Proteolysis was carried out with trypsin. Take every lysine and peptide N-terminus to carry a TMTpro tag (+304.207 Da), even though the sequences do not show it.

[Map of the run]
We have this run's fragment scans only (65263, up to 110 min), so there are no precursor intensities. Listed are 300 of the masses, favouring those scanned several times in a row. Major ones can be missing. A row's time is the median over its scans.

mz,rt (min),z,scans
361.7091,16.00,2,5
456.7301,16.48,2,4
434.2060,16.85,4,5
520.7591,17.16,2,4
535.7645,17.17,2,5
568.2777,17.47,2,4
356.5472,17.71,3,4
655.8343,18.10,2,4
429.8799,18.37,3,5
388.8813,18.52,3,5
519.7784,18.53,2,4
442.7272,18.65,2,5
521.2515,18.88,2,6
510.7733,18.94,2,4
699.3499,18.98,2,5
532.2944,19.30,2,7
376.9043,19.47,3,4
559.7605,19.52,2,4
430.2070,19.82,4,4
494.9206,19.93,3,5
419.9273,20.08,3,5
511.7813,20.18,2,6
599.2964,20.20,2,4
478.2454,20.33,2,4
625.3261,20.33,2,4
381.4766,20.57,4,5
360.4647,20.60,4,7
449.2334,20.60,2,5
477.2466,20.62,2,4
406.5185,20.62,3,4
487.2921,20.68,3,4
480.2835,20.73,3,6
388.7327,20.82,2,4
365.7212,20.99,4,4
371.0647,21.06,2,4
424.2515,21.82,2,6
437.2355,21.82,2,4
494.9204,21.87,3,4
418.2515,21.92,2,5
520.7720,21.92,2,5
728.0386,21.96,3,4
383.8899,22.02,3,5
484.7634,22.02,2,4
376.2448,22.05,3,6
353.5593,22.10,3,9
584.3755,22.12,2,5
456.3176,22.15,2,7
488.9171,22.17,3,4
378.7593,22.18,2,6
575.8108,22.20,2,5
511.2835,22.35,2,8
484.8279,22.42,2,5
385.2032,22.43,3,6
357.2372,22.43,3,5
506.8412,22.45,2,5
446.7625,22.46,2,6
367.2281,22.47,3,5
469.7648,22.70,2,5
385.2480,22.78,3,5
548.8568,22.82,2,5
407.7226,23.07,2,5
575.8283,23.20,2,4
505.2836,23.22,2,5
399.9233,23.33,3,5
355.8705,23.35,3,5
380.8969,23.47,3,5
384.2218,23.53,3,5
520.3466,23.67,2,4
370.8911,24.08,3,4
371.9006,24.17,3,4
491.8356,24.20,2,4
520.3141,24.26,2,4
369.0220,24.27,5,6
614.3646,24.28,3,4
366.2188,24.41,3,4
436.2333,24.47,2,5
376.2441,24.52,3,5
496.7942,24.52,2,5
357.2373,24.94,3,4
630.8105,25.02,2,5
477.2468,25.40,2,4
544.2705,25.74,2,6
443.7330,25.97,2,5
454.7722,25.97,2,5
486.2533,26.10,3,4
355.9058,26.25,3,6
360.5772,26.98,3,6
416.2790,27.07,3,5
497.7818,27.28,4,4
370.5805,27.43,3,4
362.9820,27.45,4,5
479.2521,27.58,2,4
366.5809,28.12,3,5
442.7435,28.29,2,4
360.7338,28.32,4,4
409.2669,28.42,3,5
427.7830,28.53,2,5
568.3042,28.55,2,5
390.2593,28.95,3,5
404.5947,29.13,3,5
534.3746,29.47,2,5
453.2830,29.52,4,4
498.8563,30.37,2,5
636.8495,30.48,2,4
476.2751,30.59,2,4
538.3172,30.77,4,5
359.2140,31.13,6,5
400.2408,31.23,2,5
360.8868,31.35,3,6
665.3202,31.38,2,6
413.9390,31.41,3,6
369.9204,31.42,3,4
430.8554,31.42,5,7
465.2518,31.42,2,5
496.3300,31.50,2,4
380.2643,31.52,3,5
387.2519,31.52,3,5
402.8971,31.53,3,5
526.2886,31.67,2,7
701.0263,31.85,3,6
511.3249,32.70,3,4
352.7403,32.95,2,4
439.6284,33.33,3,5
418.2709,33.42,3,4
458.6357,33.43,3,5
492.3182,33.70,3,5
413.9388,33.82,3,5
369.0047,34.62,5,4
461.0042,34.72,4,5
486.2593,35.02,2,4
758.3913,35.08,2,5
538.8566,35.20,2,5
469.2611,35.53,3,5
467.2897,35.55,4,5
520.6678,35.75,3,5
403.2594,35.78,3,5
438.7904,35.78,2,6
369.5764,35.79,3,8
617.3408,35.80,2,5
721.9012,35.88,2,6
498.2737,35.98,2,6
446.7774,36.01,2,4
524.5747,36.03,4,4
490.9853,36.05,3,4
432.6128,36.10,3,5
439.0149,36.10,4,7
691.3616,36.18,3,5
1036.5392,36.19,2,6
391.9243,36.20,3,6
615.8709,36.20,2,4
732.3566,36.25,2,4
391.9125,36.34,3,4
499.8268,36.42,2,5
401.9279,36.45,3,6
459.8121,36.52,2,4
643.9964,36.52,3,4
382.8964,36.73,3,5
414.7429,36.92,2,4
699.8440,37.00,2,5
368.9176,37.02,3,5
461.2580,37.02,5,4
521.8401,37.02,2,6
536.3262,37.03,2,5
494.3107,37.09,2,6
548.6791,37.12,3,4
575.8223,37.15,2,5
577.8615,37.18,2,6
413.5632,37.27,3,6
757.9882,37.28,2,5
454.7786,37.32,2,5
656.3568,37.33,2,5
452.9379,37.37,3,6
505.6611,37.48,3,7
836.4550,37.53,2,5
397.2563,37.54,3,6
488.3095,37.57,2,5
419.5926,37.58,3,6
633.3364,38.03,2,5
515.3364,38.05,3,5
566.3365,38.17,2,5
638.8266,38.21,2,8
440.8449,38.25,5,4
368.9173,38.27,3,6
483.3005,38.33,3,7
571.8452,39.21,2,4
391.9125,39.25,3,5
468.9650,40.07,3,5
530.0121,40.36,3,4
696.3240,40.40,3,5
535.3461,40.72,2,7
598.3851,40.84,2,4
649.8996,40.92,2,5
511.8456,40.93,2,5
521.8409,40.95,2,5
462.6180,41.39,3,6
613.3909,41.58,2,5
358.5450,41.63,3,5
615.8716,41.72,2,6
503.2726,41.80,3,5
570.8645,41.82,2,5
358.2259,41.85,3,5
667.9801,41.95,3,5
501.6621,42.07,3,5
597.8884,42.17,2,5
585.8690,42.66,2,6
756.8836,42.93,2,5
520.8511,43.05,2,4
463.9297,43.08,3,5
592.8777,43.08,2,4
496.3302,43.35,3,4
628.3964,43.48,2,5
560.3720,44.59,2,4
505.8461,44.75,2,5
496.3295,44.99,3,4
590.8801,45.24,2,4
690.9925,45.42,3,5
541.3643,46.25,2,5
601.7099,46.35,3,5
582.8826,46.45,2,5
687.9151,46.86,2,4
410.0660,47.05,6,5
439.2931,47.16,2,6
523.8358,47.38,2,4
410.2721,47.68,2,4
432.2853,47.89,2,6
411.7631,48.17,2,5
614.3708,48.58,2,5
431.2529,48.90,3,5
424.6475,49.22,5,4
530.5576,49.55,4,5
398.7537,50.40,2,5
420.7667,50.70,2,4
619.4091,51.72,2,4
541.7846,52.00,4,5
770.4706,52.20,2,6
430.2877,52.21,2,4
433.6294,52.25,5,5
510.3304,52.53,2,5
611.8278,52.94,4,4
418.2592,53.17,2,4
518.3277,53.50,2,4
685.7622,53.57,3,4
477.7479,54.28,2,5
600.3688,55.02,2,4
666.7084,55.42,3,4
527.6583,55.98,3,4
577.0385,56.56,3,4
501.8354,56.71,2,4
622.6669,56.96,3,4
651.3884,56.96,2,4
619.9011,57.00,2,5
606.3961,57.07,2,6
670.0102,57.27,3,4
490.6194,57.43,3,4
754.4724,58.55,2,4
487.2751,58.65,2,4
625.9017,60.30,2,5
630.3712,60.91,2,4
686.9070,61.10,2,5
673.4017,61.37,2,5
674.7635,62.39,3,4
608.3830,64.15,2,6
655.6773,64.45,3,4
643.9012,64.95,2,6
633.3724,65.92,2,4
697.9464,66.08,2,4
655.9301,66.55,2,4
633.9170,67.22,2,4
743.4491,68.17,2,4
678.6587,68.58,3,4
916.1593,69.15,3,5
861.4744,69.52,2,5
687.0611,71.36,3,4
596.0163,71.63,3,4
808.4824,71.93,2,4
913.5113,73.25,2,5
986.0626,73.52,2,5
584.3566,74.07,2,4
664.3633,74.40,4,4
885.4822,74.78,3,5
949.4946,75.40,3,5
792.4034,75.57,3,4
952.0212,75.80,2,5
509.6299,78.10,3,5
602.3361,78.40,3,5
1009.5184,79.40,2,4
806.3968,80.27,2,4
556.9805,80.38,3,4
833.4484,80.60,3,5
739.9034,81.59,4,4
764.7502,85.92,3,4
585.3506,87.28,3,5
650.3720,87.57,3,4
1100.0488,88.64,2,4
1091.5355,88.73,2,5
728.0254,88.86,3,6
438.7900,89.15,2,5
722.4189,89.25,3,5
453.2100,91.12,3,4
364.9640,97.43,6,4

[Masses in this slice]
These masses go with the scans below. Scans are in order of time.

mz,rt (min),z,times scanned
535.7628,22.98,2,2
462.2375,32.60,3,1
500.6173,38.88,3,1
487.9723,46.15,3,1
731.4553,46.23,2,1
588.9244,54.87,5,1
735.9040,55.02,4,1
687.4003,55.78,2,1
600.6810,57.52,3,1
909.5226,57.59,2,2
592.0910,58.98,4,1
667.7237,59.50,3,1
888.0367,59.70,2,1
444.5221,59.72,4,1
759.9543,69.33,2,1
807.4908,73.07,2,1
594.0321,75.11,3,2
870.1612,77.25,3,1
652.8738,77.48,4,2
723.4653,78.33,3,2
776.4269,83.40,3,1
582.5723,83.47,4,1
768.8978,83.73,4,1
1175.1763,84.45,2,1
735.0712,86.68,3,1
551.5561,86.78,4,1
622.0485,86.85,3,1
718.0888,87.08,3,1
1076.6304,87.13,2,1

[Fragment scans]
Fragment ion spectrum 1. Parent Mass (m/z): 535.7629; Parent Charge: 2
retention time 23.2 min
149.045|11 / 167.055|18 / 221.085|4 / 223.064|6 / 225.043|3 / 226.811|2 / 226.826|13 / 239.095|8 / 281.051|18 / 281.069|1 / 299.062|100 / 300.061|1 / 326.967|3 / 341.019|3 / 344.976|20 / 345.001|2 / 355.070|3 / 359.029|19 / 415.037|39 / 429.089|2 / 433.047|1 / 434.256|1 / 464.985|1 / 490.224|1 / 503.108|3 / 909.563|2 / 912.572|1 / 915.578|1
Marked peaks: -
Peptide call: unassigned

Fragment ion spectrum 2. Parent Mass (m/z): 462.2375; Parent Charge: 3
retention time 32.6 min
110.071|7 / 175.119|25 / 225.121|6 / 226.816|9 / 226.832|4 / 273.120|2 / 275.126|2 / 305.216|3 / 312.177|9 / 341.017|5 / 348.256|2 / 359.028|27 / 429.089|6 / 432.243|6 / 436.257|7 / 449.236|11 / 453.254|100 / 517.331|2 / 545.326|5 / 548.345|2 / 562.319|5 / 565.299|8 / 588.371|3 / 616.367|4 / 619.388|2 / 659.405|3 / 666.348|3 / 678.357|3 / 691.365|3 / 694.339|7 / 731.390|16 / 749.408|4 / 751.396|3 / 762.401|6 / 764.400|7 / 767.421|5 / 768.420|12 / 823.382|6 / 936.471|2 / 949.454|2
Marked peaks:
  110.071 imm. H
  175.119 y1
  225.121 y3 2+
  305.216 intact tag
  312.177 y2
  436.257 b1
  449.236 y3
  562.319 y4
  565.299 b2
  666.348 a3
  691.365 y5
  694.339 b3
  823.382 b4
  936.471 b5
  949.454 y7
Peptide call: MEQ[Deamidated]ELHHR
Probability correct: 99%

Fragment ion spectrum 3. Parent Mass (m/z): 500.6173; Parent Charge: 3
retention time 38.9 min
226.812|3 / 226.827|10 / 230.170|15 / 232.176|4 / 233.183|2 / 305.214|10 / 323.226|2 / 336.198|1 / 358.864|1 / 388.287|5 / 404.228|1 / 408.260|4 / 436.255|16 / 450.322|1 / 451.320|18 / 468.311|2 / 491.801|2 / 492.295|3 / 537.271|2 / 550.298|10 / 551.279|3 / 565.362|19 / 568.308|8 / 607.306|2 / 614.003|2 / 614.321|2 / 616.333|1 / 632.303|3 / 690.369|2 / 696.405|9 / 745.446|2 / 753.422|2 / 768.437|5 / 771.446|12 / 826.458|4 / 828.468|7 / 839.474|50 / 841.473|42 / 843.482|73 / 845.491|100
Marked peaks: -
Peptide call: none found

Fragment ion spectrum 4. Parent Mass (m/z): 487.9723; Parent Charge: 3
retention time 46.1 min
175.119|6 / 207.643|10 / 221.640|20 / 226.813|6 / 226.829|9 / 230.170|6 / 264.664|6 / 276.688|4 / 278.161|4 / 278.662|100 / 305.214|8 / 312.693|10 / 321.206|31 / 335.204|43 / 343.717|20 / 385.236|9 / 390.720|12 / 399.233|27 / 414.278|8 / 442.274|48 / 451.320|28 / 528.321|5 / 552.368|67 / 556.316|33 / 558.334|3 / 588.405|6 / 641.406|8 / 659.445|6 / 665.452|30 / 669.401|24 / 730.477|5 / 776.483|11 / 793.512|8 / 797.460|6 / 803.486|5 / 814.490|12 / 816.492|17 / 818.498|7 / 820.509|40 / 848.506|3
Marked peaks:
  221.640 b1 2+
  276.688 y2 2+
  278.662 b2 2+
  305.214 intact tag
  335.204 b3 2+
  390.720 b4-NH3 2+
  399.233 b4 2+
  414.278 a1
  442.274 b1
  451.320 y1
  528.321 a2
  552.368 y2
  556.316 b2
  641.406 a3
  665.452 y3
  669.401 b3
  776.483 y4-NH3
  793.512 y4
  797.460 b4
Peptide call: HNLQITK
Probability correct: 99%

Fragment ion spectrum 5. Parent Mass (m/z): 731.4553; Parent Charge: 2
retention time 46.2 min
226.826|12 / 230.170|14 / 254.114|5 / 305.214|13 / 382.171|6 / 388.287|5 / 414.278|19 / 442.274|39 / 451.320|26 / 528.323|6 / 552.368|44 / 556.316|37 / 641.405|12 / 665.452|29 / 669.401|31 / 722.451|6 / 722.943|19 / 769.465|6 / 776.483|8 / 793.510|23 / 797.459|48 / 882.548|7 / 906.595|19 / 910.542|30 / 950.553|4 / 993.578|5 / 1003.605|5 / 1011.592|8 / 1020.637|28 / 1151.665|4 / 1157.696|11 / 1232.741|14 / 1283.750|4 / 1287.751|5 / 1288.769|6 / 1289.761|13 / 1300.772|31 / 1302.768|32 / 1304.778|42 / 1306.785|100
The same neutral mass as scan 4, at another charge and at about the same time. The peaks in common include scan 4's b1, b2, b3, b4, y1, y2, y3 and y4.
Marked peaks:
  305.214 intact tag
  414.278 a1
  442.274 b1
  451.320 y1
  528.323 a2
  552.368 y2
  556.316 b2
  641.405 a3
  665.452 y3
  669.401 b3
  722.451 parent-H2O 2+
  722.943 parent-NH3 2+
  769.465 a4
  776.483 y4-NH3
  793.510 y4
  797.459 b4
  882.548 a5
  906.595 y5
  910.542 b5
  993.578 b6-H2O
  1003.605 y6-NH3
  1011.592 b6
  1020.637 y6
Peptide call: HNLQITK
Probability correct: 99%

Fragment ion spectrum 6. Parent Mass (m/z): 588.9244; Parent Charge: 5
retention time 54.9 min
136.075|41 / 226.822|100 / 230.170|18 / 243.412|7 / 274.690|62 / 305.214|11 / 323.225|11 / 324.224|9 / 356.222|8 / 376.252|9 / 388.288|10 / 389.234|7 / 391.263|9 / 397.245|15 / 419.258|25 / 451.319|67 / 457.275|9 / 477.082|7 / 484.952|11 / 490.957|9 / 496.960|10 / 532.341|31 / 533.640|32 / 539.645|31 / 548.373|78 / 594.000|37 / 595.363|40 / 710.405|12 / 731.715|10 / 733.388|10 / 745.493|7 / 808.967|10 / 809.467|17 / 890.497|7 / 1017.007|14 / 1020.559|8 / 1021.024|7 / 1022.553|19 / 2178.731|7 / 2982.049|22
Marked peaks:
  136.075 imm. Y
  274.690 y2 2+
  305.214 intact tag
  356.222 y3 2+
  397.245 b5 3+
  451.319 y1
  496.960 b8 3+
  539.645 b9 3+
  548.373 y2
  594.000 b10 3+
  595.363 b5 2+
  808.967 b9 2+
  809.467 b9 2+ iso1
  890.497 b10 2+
  1022.553 b12 2+
Peptide call: SHLKDPTTQYYTGEYPK
Probability correct: 99%

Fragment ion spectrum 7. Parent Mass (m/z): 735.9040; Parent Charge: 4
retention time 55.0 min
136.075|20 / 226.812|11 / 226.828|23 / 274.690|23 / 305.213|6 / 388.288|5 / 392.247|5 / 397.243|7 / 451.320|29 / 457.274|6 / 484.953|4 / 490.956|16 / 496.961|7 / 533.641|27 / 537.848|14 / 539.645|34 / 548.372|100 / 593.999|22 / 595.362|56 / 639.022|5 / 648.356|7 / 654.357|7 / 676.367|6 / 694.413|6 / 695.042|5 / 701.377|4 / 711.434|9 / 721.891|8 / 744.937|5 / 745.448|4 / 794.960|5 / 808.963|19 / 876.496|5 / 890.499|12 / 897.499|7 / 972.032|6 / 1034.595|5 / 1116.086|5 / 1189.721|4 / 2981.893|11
Same neutral mass as scan 6, in a different charge state and at about the same time. Shared peaks include scan 6's b8 3+, b9 2+, b9 3+, b10 2+, b10 3+, y1, y2 and y2 2+.
Marked peaks:
  136.075 imm. Y
  274.690 y2 2+
  305.213 intact tag
  392.247 b1
  397.243 b5 3+
  451.320 y1
  496.961 b8 3+
  537.848 b4 2+
  539.645 b9 3+
  548.372 y2
  593.999 b10 3+
  595.362 b5 2+
  648.356 b11 3+
  694.413 b7 2+
  711.434 y3
  744.937 b8 2+
  808.963 b9 2+
  890.499 b10 2+
  897.499 y5
  972.032 b11 2+
  1189.721 b5
Peptide call: SHLKDPTTQYYTGEYPK
Probability correct: 99%

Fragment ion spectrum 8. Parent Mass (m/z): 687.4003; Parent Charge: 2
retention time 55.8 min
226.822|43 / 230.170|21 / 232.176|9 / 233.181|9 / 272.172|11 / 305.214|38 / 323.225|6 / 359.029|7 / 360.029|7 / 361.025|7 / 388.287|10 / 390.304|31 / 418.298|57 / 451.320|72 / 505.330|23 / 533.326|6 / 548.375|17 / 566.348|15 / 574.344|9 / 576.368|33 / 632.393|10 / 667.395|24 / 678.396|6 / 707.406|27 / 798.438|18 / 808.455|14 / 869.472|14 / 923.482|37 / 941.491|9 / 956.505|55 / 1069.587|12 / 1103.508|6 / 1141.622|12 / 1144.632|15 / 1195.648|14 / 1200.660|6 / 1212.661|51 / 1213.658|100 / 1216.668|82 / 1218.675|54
Marked peaks:
  305.214 intact tag
  390.304 a1
  418.298 b1
  451.320 y1
  505.330 b2
  548.375 a3
  566.348 y2
  576.368 b3
  667.395 y3
  678.396 parent-H2O 2+
  707.406 b4
  798.438 y4
  808.455 b5
  869.472 y5
  923.482 b6
  956.505 y6
Peptide call: ISAMTDK
Probability correct: 99%

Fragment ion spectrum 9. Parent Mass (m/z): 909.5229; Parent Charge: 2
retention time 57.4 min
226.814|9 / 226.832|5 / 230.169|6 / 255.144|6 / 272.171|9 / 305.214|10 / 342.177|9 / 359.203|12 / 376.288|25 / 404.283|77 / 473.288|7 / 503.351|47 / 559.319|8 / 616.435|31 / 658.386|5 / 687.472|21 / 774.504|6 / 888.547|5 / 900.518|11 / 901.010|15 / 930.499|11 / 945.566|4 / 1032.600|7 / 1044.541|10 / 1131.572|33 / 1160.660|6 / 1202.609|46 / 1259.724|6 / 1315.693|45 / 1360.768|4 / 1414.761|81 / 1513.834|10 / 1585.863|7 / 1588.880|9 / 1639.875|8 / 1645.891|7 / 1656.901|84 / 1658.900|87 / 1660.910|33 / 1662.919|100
Marked peaks:
  255.144 y2-NH3
  272.171 y2
  305.214 intact tag
  342.177 y3-NH3
  359.203 y3
  376.288 a1
  404.283 b1
  503.351 b2
  559.319 y5
  616.435 b3
  658.386 y6
  687.472 b4
  774.504 b5
  888.547 b6
  900.518 parent-H2O 2+
  901.010 parent-NH3 2+
  930.499 y9
  945.566 b7
  1032.600 b8
  1044.541 y10
  1131.572 y11
  1160.660 b9
  1202.609 y12
  1259.724 b10
  1315.693 y13
  1360.768 b11
  1414.761 y14
Peptide call: VVLASNGSQVTVSPR
Probability correct: 99%

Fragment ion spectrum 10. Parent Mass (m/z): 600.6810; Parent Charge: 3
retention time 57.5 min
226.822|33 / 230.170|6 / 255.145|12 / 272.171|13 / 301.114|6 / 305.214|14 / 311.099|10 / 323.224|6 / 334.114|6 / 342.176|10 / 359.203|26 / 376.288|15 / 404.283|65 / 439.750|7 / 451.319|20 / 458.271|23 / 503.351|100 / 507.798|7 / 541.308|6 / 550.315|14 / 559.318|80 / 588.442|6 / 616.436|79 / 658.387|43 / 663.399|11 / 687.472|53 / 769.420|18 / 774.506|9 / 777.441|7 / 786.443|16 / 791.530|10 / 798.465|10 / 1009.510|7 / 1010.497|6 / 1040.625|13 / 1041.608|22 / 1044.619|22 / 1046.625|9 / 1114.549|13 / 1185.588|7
Compared with scan 9, this peptide measures about 18.01 Da lighter. Recurring here: that scan's b2, b3, b4, b5, y2, y3, y5 and y6.
Marked peaks:
  255.145 y2-NH3
  272.171 y2
  305.214 intact tag
  342.176 y3-NH3
  359.203 y3
  376.288 a1
  404.283 b1
  458.271 y4
  503.351 b2
  541.308 y5-H2O
  559.318 y5
  588.442 a3
  616.436 b3
  658.387 y6
  687.472 b4
  769.420 y7-NH3
  774.506 b5
  786.443 y7
  1009.510 y10-NH3
Peptide call: VVLASNGS[Dehydrated]QVTVSPR
Probability correct: 85%

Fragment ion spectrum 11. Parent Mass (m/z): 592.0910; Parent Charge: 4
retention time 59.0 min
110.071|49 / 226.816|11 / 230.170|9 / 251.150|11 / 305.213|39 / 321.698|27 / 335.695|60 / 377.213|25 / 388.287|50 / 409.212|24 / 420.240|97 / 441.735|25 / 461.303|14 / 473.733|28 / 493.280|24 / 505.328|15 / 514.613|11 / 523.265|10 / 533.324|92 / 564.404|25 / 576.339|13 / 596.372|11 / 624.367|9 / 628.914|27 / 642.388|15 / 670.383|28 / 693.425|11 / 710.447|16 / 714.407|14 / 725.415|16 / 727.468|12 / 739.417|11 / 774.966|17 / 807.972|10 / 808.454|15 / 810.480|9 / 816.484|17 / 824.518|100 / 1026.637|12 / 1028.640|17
Marked peaks:
  110.071 imm. H
  251.150 int LH
  305.213 intact tag
  335.695 b3 2+
  409.212 b4 2+
  420.240 b1
  473.733 b5 2+
  505.328 a2
  514.613 b7 3+
  533.324 b2
  564.404 y2
  596.372 int YK
  628.914 y5 2+
  642.388 a3
  670.383 b3
  693.425 int YKP
  710.447 y6 2+
  725.415 int EYK
  727.468 y3
  774.966 y7 2+
  824.518 y4
Peptide call: DLHM[Oxidation]EYKPYKI
Probability correct: 99%

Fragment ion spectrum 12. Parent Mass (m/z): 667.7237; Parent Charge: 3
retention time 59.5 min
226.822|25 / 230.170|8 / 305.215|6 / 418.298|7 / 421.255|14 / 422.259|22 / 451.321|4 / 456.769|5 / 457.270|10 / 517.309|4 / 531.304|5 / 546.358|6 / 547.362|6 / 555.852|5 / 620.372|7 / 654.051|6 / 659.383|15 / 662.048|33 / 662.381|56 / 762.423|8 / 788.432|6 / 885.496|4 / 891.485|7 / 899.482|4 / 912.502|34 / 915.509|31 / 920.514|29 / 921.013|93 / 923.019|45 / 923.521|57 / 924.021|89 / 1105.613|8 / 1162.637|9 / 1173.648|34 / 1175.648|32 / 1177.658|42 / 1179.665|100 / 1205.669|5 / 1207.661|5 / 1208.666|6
Marked peaks:
  305.215 intact tag
  555.852 y6 2+
  620.372 y7 2+
  662.048 parent-NH3 3+
  662.381 parent-NH3 3+ iso1
  762.423 b3
Peptide call: WRDEINIYKR
Probability correct: 60%

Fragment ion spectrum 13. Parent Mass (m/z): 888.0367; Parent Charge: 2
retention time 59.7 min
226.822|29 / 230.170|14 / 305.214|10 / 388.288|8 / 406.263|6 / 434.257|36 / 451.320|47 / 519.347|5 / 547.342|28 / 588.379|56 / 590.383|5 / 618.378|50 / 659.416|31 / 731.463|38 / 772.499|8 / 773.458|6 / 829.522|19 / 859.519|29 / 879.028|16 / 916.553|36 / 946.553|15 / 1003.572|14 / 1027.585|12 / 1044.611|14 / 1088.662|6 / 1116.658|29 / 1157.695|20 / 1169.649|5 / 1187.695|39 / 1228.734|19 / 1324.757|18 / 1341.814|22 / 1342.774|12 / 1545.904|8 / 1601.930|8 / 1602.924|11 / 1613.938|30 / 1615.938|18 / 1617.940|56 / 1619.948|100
Marked peaks:
  305.214 intact tag
  406.263 a1
  434.257 b1
  451.320 y1
  519.347 a2
  547.342 b2
  588.379 y2
  590.383 a3
  618.378 b3
  659.416 y3
  731.463 b4
  772.499 y4
  829.522 y5
  859.519 b5
  879.028 parent-H2O 2+
  916.553 y6
  946.553 b6
  1003.572 b7
  1027.585 y7-NH3
  1044.611 y7
  1088.662 a8
  1116.658 b8
  1157.695 y8
  1187.695 b9
  1228.734 y9
  1324.757 b10
  1341.814 y10
Peptide call: ELALQSGLAHK
Probability correct: 99%

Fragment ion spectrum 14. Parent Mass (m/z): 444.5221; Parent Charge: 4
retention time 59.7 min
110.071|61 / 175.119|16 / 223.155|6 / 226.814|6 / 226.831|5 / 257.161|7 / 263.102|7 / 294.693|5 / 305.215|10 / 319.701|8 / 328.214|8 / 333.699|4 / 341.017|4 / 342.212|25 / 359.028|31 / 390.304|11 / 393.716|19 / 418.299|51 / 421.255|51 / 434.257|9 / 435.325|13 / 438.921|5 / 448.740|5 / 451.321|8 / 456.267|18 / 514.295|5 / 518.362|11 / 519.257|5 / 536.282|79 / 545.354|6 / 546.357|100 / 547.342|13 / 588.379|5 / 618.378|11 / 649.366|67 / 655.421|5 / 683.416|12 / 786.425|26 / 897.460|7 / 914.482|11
Same neutral mass as scan 13, at another charge and at about the same time. The peaks in common include that scan's b1, b2, b3, y1 and y2.
Marked peaks:
  110.071 imm. H
  294.693 y2 2+
  305.215 intact tag
  434.257 b1
  451.321 y1
  514.295 y7-NH3 2+
  547.342 b2
  588.379 y2
  618.378 b3
Peptide call: ELALQSGLAHK
Probability correct: 98%
Apparently also in the isolation window: LQHIDFVR, 3+, precursor 444.60. Ions: y1 175.119, y3 421.255, y4 536.282, b2 546.357, y5 649.366, b3 683.416, y6 786.425, y7 914.482

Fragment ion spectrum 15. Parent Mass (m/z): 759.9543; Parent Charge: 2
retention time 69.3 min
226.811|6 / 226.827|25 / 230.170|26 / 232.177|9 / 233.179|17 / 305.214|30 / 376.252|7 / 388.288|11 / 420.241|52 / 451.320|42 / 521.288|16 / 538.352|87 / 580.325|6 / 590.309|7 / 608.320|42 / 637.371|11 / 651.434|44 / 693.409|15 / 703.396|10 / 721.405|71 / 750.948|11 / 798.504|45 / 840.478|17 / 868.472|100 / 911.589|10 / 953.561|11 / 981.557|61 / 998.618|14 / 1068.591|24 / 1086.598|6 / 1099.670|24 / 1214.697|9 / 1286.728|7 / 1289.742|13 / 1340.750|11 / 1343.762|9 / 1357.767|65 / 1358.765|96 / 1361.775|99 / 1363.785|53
Marked peaks:
  305.214 intact tag
  420.241 b1
  451.320 y1
  521.288 b2
  538.352 y2
  580.325 a3
  590.309 b3-H2O
  608.320 b3
  651.434 y3
  693.409 a4
  703.396 b4-H2O
  721.405 b4
  750.948 parent-H2O 2+
  798.504 y4
  840.478 a5
  868.472 b5
  911.589 y5
  953.561 a6
  981.557 b6
  998.618 y6
  1068.591 b7
  1099.670 y7
Peptide call: DTSLFISK
Probability correct: 99%

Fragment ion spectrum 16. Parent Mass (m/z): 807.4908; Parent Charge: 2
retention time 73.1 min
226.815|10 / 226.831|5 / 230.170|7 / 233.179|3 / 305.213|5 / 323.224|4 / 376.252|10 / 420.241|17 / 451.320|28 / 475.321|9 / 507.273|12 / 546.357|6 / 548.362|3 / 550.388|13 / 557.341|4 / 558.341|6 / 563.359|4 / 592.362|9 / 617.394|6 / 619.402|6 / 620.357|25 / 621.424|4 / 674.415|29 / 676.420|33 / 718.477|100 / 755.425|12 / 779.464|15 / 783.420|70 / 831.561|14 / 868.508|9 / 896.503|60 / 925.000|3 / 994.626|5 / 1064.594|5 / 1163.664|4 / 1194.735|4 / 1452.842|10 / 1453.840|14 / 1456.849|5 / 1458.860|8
Marked peaks:
  305.213 intact tag
  420.241 b1
  451.320 y1
  507.273 b2
  550.388 y2
  592.362 a3
  620.357 b3
  621.424 y3
  718.477 y4
  755.425 a4
  783.420 b4
  831.561 y5
  868.508 a5
  896.503 b5
  994.626 y6
  1064.594 b7
  1163.664 b8
  1194.735 y8
Peptide call: DSLYIPAVK
Probability correct: 80%
Close rivals: DSIYIPAVK, probability 15%
Leucine and isoleucine cannot be told apart here.

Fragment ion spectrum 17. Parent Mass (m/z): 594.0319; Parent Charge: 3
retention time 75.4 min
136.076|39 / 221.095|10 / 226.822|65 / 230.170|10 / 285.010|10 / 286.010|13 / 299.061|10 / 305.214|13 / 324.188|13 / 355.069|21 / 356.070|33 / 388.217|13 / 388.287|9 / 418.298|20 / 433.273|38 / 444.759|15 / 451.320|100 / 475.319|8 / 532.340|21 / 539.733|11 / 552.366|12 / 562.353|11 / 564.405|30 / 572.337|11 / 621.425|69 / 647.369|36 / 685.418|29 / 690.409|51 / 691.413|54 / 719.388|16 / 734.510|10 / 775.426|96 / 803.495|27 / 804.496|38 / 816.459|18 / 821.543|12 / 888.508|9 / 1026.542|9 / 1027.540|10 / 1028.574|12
Marked peaks:
  305.214 intact tag
  433.273 b1
  451.320 y1
  532.340 b2
  564.405 y2
  621.425 y3
  647.369 b3
  734.510 y4
  775.426 b4
  821.543 y5
  888.508 b5
  1028.574 b7-H2O
Peptide call: QVDQLASLGIK
Probability correct: 99%

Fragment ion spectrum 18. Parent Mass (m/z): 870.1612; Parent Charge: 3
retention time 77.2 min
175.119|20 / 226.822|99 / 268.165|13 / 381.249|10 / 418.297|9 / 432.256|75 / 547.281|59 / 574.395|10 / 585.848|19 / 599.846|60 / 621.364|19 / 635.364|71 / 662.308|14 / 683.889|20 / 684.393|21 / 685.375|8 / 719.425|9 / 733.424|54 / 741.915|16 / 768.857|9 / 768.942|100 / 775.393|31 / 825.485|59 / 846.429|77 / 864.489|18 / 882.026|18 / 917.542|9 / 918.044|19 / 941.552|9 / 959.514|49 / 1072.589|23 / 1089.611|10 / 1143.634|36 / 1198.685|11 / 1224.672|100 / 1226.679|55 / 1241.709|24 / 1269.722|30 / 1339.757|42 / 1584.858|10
Marked peaks:
  175.119 y1
  268.165 int APV
  381.249 int PVAL
  418.297 b1
  432.256 y4
  547.281 y5
  574.395 b2
  599.846 b8 2+
  635.364 b9 2+
  662.308 y6
  683.889 b10 2+
  684.393 b10 2+ iso1
  733.424 b11 2+
  768.942 b12 2+
  775.393 y7
  825.485 b13 2+
  846.429 y8
  864.489 parent-NH3 3+
  882.026 b14 2+
  917.542 b15 2+
  918.044 b15 2+ iso1
  959.514 y9
  1072.589 y10
  1143.634 y11
  1198.685 b8
  1269.722 b9
  1339.757 y13
Peptide call: LRPPSQSQAPVALIAIDDASVR
Probability correct: 99%

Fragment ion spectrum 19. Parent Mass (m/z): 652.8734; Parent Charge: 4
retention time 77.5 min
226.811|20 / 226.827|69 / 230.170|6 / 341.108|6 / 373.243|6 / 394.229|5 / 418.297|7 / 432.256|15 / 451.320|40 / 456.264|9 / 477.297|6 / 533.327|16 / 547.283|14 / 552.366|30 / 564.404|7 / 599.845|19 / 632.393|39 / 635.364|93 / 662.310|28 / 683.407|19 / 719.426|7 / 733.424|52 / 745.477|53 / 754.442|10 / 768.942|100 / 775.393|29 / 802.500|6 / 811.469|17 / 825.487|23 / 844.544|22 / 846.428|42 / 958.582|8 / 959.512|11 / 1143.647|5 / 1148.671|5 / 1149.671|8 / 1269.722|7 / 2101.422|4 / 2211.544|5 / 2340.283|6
Same neutral mass as scan 18, at another charge and at about the same time. Shared peaks include that scan's b12 2+, b13 2+, y4, y5, y6, y7, y8 and y9.
Marked peaks:
  418.297 b1
  432.256 y4
  547.283 y5
  599.845 b8 2+
  635.364 b9 2+
  662.310 y6
  733.424 b11 2+
  768.942 b12 2+
  775.393 y7
  825.487 b13 2+
  846.428 y8
  959.512 y9
  1269.722 b9
Peptide call: LRPPSQSQAPVALIAIDDASVR
Probability correct: 99%

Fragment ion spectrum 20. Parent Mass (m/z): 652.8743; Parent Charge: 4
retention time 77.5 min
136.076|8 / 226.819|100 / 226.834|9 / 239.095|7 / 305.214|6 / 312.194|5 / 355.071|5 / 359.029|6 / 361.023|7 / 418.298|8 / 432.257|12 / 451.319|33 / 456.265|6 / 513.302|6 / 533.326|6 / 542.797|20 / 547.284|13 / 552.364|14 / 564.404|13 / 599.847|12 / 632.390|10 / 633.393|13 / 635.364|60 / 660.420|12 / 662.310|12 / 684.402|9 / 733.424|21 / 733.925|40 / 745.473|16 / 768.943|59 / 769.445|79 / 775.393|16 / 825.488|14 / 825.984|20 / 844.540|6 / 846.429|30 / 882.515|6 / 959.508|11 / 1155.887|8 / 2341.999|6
Same precursor as scan 19 and at about the same time. The peaks in common include scan 19's b12 2+, b13 2+, y4, y5, y6, y7, y8 and y9.
Marked peaks:
  305.214 intact tag
  418.298 b1
  432.257 y4
  547.284 y5
  599.847 b8 2+
  635.364 b9 2+
  662.310 y6
  733.424 b11 2+
  768.943 b12 2+
  769.445 b12 2+ iso1
  775.393 y7
  825.488 b13 2+
  825.984 b13 2+ iso1
  846.429 y8
  959.508 y9
Peptide call: LRPPSQSQAPVALIAIDDASVR
Probability correct: 99%

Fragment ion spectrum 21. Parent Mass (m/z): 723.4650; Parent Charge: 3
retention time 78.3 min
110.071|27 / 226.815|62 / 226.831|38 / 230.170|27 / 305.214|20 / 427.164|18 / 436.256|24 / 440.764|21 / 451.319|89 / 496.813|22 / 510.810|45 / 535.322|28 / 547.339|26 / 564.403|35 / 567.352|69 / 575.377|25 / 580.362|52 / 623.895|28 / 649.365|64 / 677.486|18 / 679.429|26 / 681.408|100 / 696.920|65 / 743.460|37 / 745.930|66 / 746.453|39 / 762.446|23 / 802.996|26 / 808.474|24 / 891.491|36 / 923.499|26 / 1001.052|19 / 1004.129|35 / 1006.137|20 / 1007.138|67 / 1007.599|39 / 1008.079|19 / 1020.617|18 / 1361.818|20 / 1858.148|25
Marked peaks:
  305.214 intact tag
  451.319 y1
  547.339 b2
  564.403 y2
  575.377 b5 2+
  677.486 y3
  696.920 b7 2+
  746.453 b8 2+
  802.996 b9 2+
Peptide call: ELKAVQDVILK
Probability correct: 99%
Apparently also in the isolation window: RPYSVILLDEVEK, 3+, precursor 723.76. Ions: y2 580.362, y3 679.429, y4 808.474, y5 923.499, b6 1020.617, b9 1361.818

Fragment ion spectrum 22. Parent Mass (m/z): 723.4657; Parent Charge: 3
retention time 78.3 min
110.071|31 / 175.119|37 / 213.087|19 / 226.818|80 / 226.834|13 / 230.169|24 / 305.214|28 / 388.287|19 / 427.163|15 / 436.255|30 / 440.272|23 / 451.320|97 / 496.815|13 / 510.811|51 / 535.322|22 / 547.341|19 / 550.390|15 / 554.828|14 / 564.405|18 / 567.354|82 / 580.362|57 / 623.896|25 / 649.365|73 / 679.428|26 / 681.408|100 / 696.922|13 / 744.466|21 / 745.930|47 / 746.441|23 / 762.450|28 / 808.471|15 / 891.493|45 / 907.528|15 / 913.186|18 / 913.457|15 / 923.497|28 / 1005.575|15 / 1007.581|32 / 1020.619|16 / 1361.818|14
Same precursor as scan 21 and at about the same time. The peaks in common include scan 21's b2, b7 2+, y1 and y2.
Marked peaks:
  305.214 intact tag
  451.320 y1
  547.341 b2
  564.405 y2
  696.922 b7 2+
Peptide call: ELKAVQDVILK
Probability correct: 90%
Apparently also in the isolation window: RPYSVILLDEVEK, 3+, precursor 723.76. Ions: y2 580.362, y3 679.428, y4 808.471, b5 907.528, y5 923.497, b6 1020.619, b9 1361.818

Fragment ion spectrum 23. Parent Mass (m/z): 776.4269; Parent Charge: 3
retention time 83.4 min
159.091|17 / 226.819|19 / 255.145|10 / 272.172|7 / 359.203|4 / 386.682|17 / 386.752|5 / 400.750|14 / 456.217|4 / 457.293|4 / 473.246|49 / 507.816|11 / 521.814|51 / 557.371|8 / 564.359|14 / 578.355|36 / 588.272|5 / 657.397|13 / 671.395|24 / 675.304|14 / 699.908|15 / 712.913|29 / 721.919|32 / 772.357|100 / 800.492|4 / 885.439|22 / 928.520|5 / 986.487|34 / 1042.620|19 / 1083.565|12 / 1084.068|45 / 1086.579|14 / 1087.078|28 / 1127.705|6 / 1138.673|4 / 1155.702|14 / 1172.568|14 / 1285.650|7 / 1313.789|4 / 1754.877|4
Marked peaks:
  159.091 imm. W
  255.145 y2-NH3
  272.172 y2
  359.203 y3
  386.682 y7 2+
  400.750 b4 2+
  456.217 y4-NH3
  457.293 b5 2+
  473.246 y4
  521.814 b6 2+
  557.371 b2-NH3
  578.355 b7 2+
  588.272 y5
  671.395 b8 2+
  675.304 y6
  712.913 b9-H2O 2+
  721.919 b9 2+
  772.357 y7
  800.492 b4
  885.439 y8
  986.487 y9
  1042.620 b6
  1127.705 a7
  1138.673 b7-NH3
  1155.702 b7
  1172.568 y10
  1285.650 y11
Peptide call: RIPELELWTLPSDNSPR
Probability correct: 99%

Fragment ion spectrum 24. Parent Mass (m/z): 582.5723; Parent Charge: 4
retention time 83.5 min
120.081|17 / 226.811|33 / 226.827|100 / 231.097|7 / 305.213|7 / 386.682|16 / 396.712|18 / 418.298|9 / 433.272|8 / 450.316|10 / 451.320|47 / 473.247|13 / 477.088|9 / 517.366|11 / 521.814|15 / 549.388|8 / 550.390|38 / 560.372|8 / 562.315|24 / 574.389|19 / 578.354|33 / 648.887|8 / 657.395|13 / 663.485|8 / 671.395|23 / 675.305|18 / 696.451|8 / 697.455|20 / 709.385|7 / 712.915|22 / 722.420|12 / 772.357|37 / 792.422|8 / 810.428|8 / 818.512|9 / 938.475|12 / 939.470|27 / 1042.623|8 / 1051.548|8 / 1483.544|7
Same neutral mass as scan 23, at another charge and at about the same time. Shared peaks include that scan's b6, b6 2+, b7 2+, b8 2+, y4, y6, y7 and y7 2+.
Marked peaks:
  305.213 intact tag
  386.682 y7 2+
  473.247 y4
  521.814 b6 2+
  578.354 b7 2+
  671.395 b8 2+
  675.305 y6
  712.915 b9-H2O 2+
  772.357 y7
  1042.623 b6
Peptide call: RIPELELWTLPSDNSPR
Probability correct: 90%

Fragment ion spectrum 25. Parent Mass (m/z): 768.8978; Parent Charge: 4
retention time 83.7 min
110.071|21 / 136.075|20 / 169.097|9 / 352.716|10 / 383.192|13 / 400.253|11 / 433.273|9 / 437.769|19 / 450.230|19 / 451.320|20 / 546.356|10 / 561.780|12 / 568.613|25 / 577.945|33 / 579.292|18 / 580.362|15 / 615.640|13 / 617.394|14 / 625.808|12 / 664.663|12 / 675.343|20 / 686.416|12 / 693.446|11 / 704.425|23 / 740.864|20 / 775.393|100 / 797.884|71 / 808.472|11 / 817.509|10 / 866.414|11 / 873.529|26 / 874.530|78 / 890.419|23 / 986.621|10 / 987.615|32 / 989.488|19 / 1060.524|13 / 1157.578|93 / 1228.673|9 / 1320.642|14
Marked peaks:
  110.071 imm. H
  451.320 y1
  561.780 b7 2+
  577.945 b12 3+
  580.362 y2
  615.640 b13 3+
  625.808 b8 2+
  664.663 b14 3+
  675.343 b9 2+
  693.446 y3
  740.864 b10 2+
  797.884 b11 2+
  808.472 y4
  866.414 b12 2+
  1228.673 y8
Peptide call: SNRVDMDQVMNHLFATTDLEK
Probability correct: 99%
Apparently also in the isolation window: QIASLGIYPAVDPLDSTSR, 3+, precursor 769.76. Ions: y4 450.230, b2 546.356, b3 617.394, b4 704.425, y7 775.393, b5 817.509, b6 874.530, y8 890.419, b7 987.615, y9 989.488, y10 1060.524, y11 1157.578, y12 1320.642

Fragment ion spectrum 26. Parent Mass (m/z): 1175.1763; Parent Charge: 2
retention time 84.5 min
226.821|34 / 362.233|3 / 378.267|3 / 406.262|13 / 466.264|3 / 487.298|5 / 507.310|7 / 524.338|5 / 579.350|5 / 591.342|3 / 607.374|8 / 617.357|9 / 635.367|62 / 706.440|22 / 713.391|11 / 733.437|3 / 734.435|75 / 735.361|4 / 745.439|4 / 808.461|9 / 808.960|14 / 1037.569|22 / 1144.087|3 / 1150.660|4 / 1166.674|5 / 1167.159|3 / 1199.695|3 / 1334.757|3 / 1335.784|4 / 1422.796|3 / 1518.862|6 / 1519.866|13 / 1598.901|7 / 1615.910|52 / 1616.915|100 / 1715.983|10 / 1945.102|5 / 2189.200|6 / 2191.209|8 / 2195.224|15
Marked peaks:
  378.267 a1
  406.262 b1
  466.264 int PPSAL
  487.298 y4
  507.310 b2
  579.350 int PPSALL
  607.374 a3
  617.357 b3-H2O
  635.367 b3
  706.440 a4
  713.391 y6
  734.435 b4
  808.461 y15 2+
  808.960 y15 2+ iso1
  1037.569 y9
  1150.660 y10
  1199.695 b9
  1518.862 y14
  1598.901 y15-NH3
  1615.910 y15
  1616.915 y15 iso1
  1715.983 b14-H2O
Peptide call: TTQVPPSALLPLNPEQLAR
Probability correct: 99%

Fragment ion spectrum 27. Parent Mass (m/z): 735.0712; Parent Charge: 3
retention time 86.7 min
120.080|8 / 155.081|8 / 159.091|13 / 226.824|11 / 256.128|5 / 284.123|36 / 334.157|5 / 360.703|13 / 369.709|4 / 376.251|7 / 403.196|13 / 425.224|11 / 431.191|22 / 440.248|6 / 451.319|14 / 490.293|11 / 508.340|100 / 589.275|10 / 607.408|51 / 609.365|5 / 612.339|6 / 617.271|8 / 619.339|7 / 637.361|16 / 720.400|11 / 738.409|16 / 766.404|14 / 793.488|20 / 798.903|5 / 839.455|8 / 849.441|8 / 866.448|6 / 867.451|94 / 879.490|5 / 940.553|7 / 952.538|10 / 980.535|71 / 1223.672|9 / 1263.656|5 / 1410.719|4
Marked peaks:
  120.080 imm. F
  155.081 int PG
  159.091 imm. W
  284.123 int PGE
  334.157 int FW
  376.251 b1
  431.191 int PGEF
  451.319 y1
  490.293 b3
  508.340 y2
  607.408 y3
  609.365 a4
  612.339 y8 2+
  617.271 int PGEFW
  637.361 b4
  720.400 b5-H2O
  738.409 b5
  793.488 y4
  839.455 a6
  849.441 b6-H2O
  867.451 b6
  940.553 y5
  952.538 a7
  980.535 b7
  1223.672 y8
  1263.656 b10
  1410.719 b11
Peptide call: AGGFTEIPGEFWVGK
Probability correct: 99%

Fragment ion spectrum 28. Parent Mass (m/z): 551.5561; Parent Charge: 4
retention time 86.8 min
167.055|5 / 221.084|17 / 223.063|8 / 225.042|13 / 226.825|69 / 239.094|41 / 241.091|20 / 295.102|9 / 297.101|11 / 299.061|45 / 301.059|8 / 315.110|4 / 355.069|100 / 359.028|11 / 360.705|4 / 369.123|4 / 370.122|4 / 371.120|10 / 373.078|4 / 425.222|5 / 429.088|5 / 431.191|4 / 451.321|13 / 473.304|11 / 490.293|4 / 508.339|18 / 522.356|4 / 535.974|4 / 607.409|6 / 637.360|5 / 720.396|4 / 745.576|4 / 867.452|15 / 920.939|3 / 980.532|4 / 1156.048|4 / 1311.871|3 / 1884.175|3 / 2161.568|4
The same neutral mass as scan 27, at another charge and at about the same time. The peaks in common include that scan's b3, b4, b6, b7, y1, y2 and y3.
Marked peaks:
  451.321 y1
  490.293 b3
  508.339 y2
  607.409 y3
  637.360 b4
  720.396 b5-H2O
  867.452 b6
  980.532 b7
Peptide call: AGGFTEIPGEFWVGK
Probability correct: 90%

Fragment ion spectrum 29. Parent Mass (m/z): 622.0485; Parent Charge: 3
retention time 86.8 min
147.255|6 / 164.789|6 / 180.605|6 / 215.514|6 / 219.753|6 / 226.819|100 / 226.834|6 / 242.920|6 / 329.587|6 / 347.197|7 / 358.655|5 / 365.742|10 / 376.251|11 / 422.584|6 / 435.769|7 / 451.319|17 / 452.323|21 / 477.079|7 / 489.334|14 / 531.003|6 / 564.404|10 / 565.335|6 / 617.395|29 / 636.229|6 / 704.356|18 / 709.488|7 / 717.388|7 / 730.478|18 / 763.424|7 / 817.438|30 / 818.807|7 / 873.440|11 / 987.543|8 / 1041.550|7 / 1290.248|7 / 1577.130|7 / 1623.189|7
Marked peaks: -
Peptide call: no reliable match

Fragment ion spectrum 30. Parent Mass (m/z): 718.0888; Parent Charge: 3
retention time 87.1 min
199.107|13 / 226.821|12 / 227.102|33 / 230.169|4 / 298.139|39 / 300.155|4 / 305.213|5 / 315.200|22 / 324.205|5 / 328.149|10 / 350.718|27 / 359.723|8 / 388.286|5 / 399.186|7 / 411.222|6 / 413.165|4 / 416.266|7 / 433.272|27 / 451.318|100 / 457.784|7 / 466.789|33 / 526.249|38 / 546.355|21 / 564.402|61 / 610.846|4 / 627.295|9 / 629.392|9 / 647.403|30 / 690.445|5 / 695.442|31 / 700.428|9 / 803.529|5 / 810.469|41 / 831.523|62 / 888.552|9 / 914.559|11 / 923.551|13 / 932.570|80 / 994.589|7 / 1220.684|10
Marked peaks:
  199.107 int TP
  227.102 int PE
  298.139 int PEA
  300.155 int ALD
  305.213 intact tag
  328.149 int TPE
  399.186 int TPEA
  411.222 int PEAL
  433.272 b1
  451.318 y1
  526.249 int PEALD
  546.355 b2
  564.402 y2
  610.846 y8 2+
  629.392 b3-H2O
  647.403 b3
  695.442 y3
  700.428 b4-H2O
  803.529 a5
  810.469 y4
  831.523 b5
  914.559 b6-H2O
  923.551 y5
  932.570 b6
  994.589 y6
  1220.684 y8
Peptide call: QITAITPEALDMLK
Probability correct: 99%

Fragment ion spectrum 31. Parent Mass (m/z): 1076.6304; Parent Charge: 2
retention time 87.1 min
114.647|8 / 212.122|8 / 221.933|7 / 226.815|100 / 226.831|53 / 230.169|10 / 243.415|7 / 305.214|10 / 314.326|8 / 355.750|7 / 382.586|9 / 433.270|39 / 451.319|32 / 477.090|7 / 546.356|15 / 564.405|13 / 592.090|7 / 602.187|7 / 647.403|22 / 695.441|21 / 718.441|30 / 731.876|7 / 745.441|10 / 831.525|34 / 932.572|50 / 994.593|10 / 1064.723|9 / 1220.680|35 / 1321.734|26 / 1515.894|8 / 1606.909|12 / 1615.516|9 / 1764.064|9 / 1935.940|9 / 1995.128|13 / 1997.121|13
The same neutral mass as scan 30, at another charge and at about the same time. The peaks in common include that scan's b3, b5, b6, y1, y2, y3, y6 and y8.
Marked peaks:
  305.214 intact tag
  433.270 b1
  451.319 y1
  546.356 b2
  564.405 y2
  647.403 b3
  695.441 y3
  718.441 b4
  831.525 b5
  932.572 b6
  994.593 y6
  1220.680 y8
  1321.734 y9
  1606.909 y12
Peptide call: QITAITPEALDMLK
Probability correct: 99%

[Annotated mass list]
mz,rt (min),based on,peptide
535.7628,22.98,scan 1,unlabelled
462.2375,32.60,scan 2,MEQ[Deamidated]ELHHR
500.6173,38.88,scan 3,unlabelled
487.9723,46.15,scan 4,HNLQITK
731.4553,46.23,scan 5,HNLQITK
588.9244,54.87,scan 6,SHLKDPTTQYYTGEYPK
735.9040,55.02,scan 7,SHLKDPTTQYYTGEYPK
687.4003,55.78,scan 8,ISAMTDK
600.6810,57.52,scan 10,VVLASNGS[Dehydrated]QVTVSPR
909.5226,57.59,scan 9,VVLASNGSQVTVSPR
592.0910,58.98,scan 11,DLHM[Oxidation]EYKPYKI
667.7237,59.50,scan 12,WRDEINIYKR (uncertain)
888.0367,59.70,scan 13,ELALQSGLAHK
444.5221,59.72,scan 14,ELALQSGLAHK
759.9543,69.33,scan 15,DTSLFISK
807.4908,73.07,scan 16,DSLYIPAVK (I or L uncertain)
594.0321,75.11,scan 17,QVDQLASLGIK
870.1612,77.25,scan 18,LRPPSQSQAPVALIAIDDASVR
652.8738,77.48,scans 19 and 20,LRPPSQSQAPVALIAIDDASVR
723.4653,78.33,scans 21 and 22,ELKAVQDVILK
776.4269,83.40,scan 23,RIPELELWTLPSDNSPR
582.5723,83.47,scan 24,RIPELELWTLPSDNSPR
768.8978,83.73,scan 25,SNRVDMDQVMNHLFATTDLEK
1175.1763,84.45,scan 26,TTQVPPSALLPLNPEQLAR
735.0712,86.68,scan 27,AGGFTEIPGEFWVGK
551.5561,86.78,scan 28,AGGFTEIPGEFWVGK
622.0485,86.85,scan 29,unlabelled
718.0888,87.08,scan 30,QITAITPEALDMLK
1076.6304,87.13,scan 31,QITAITPEALDMLK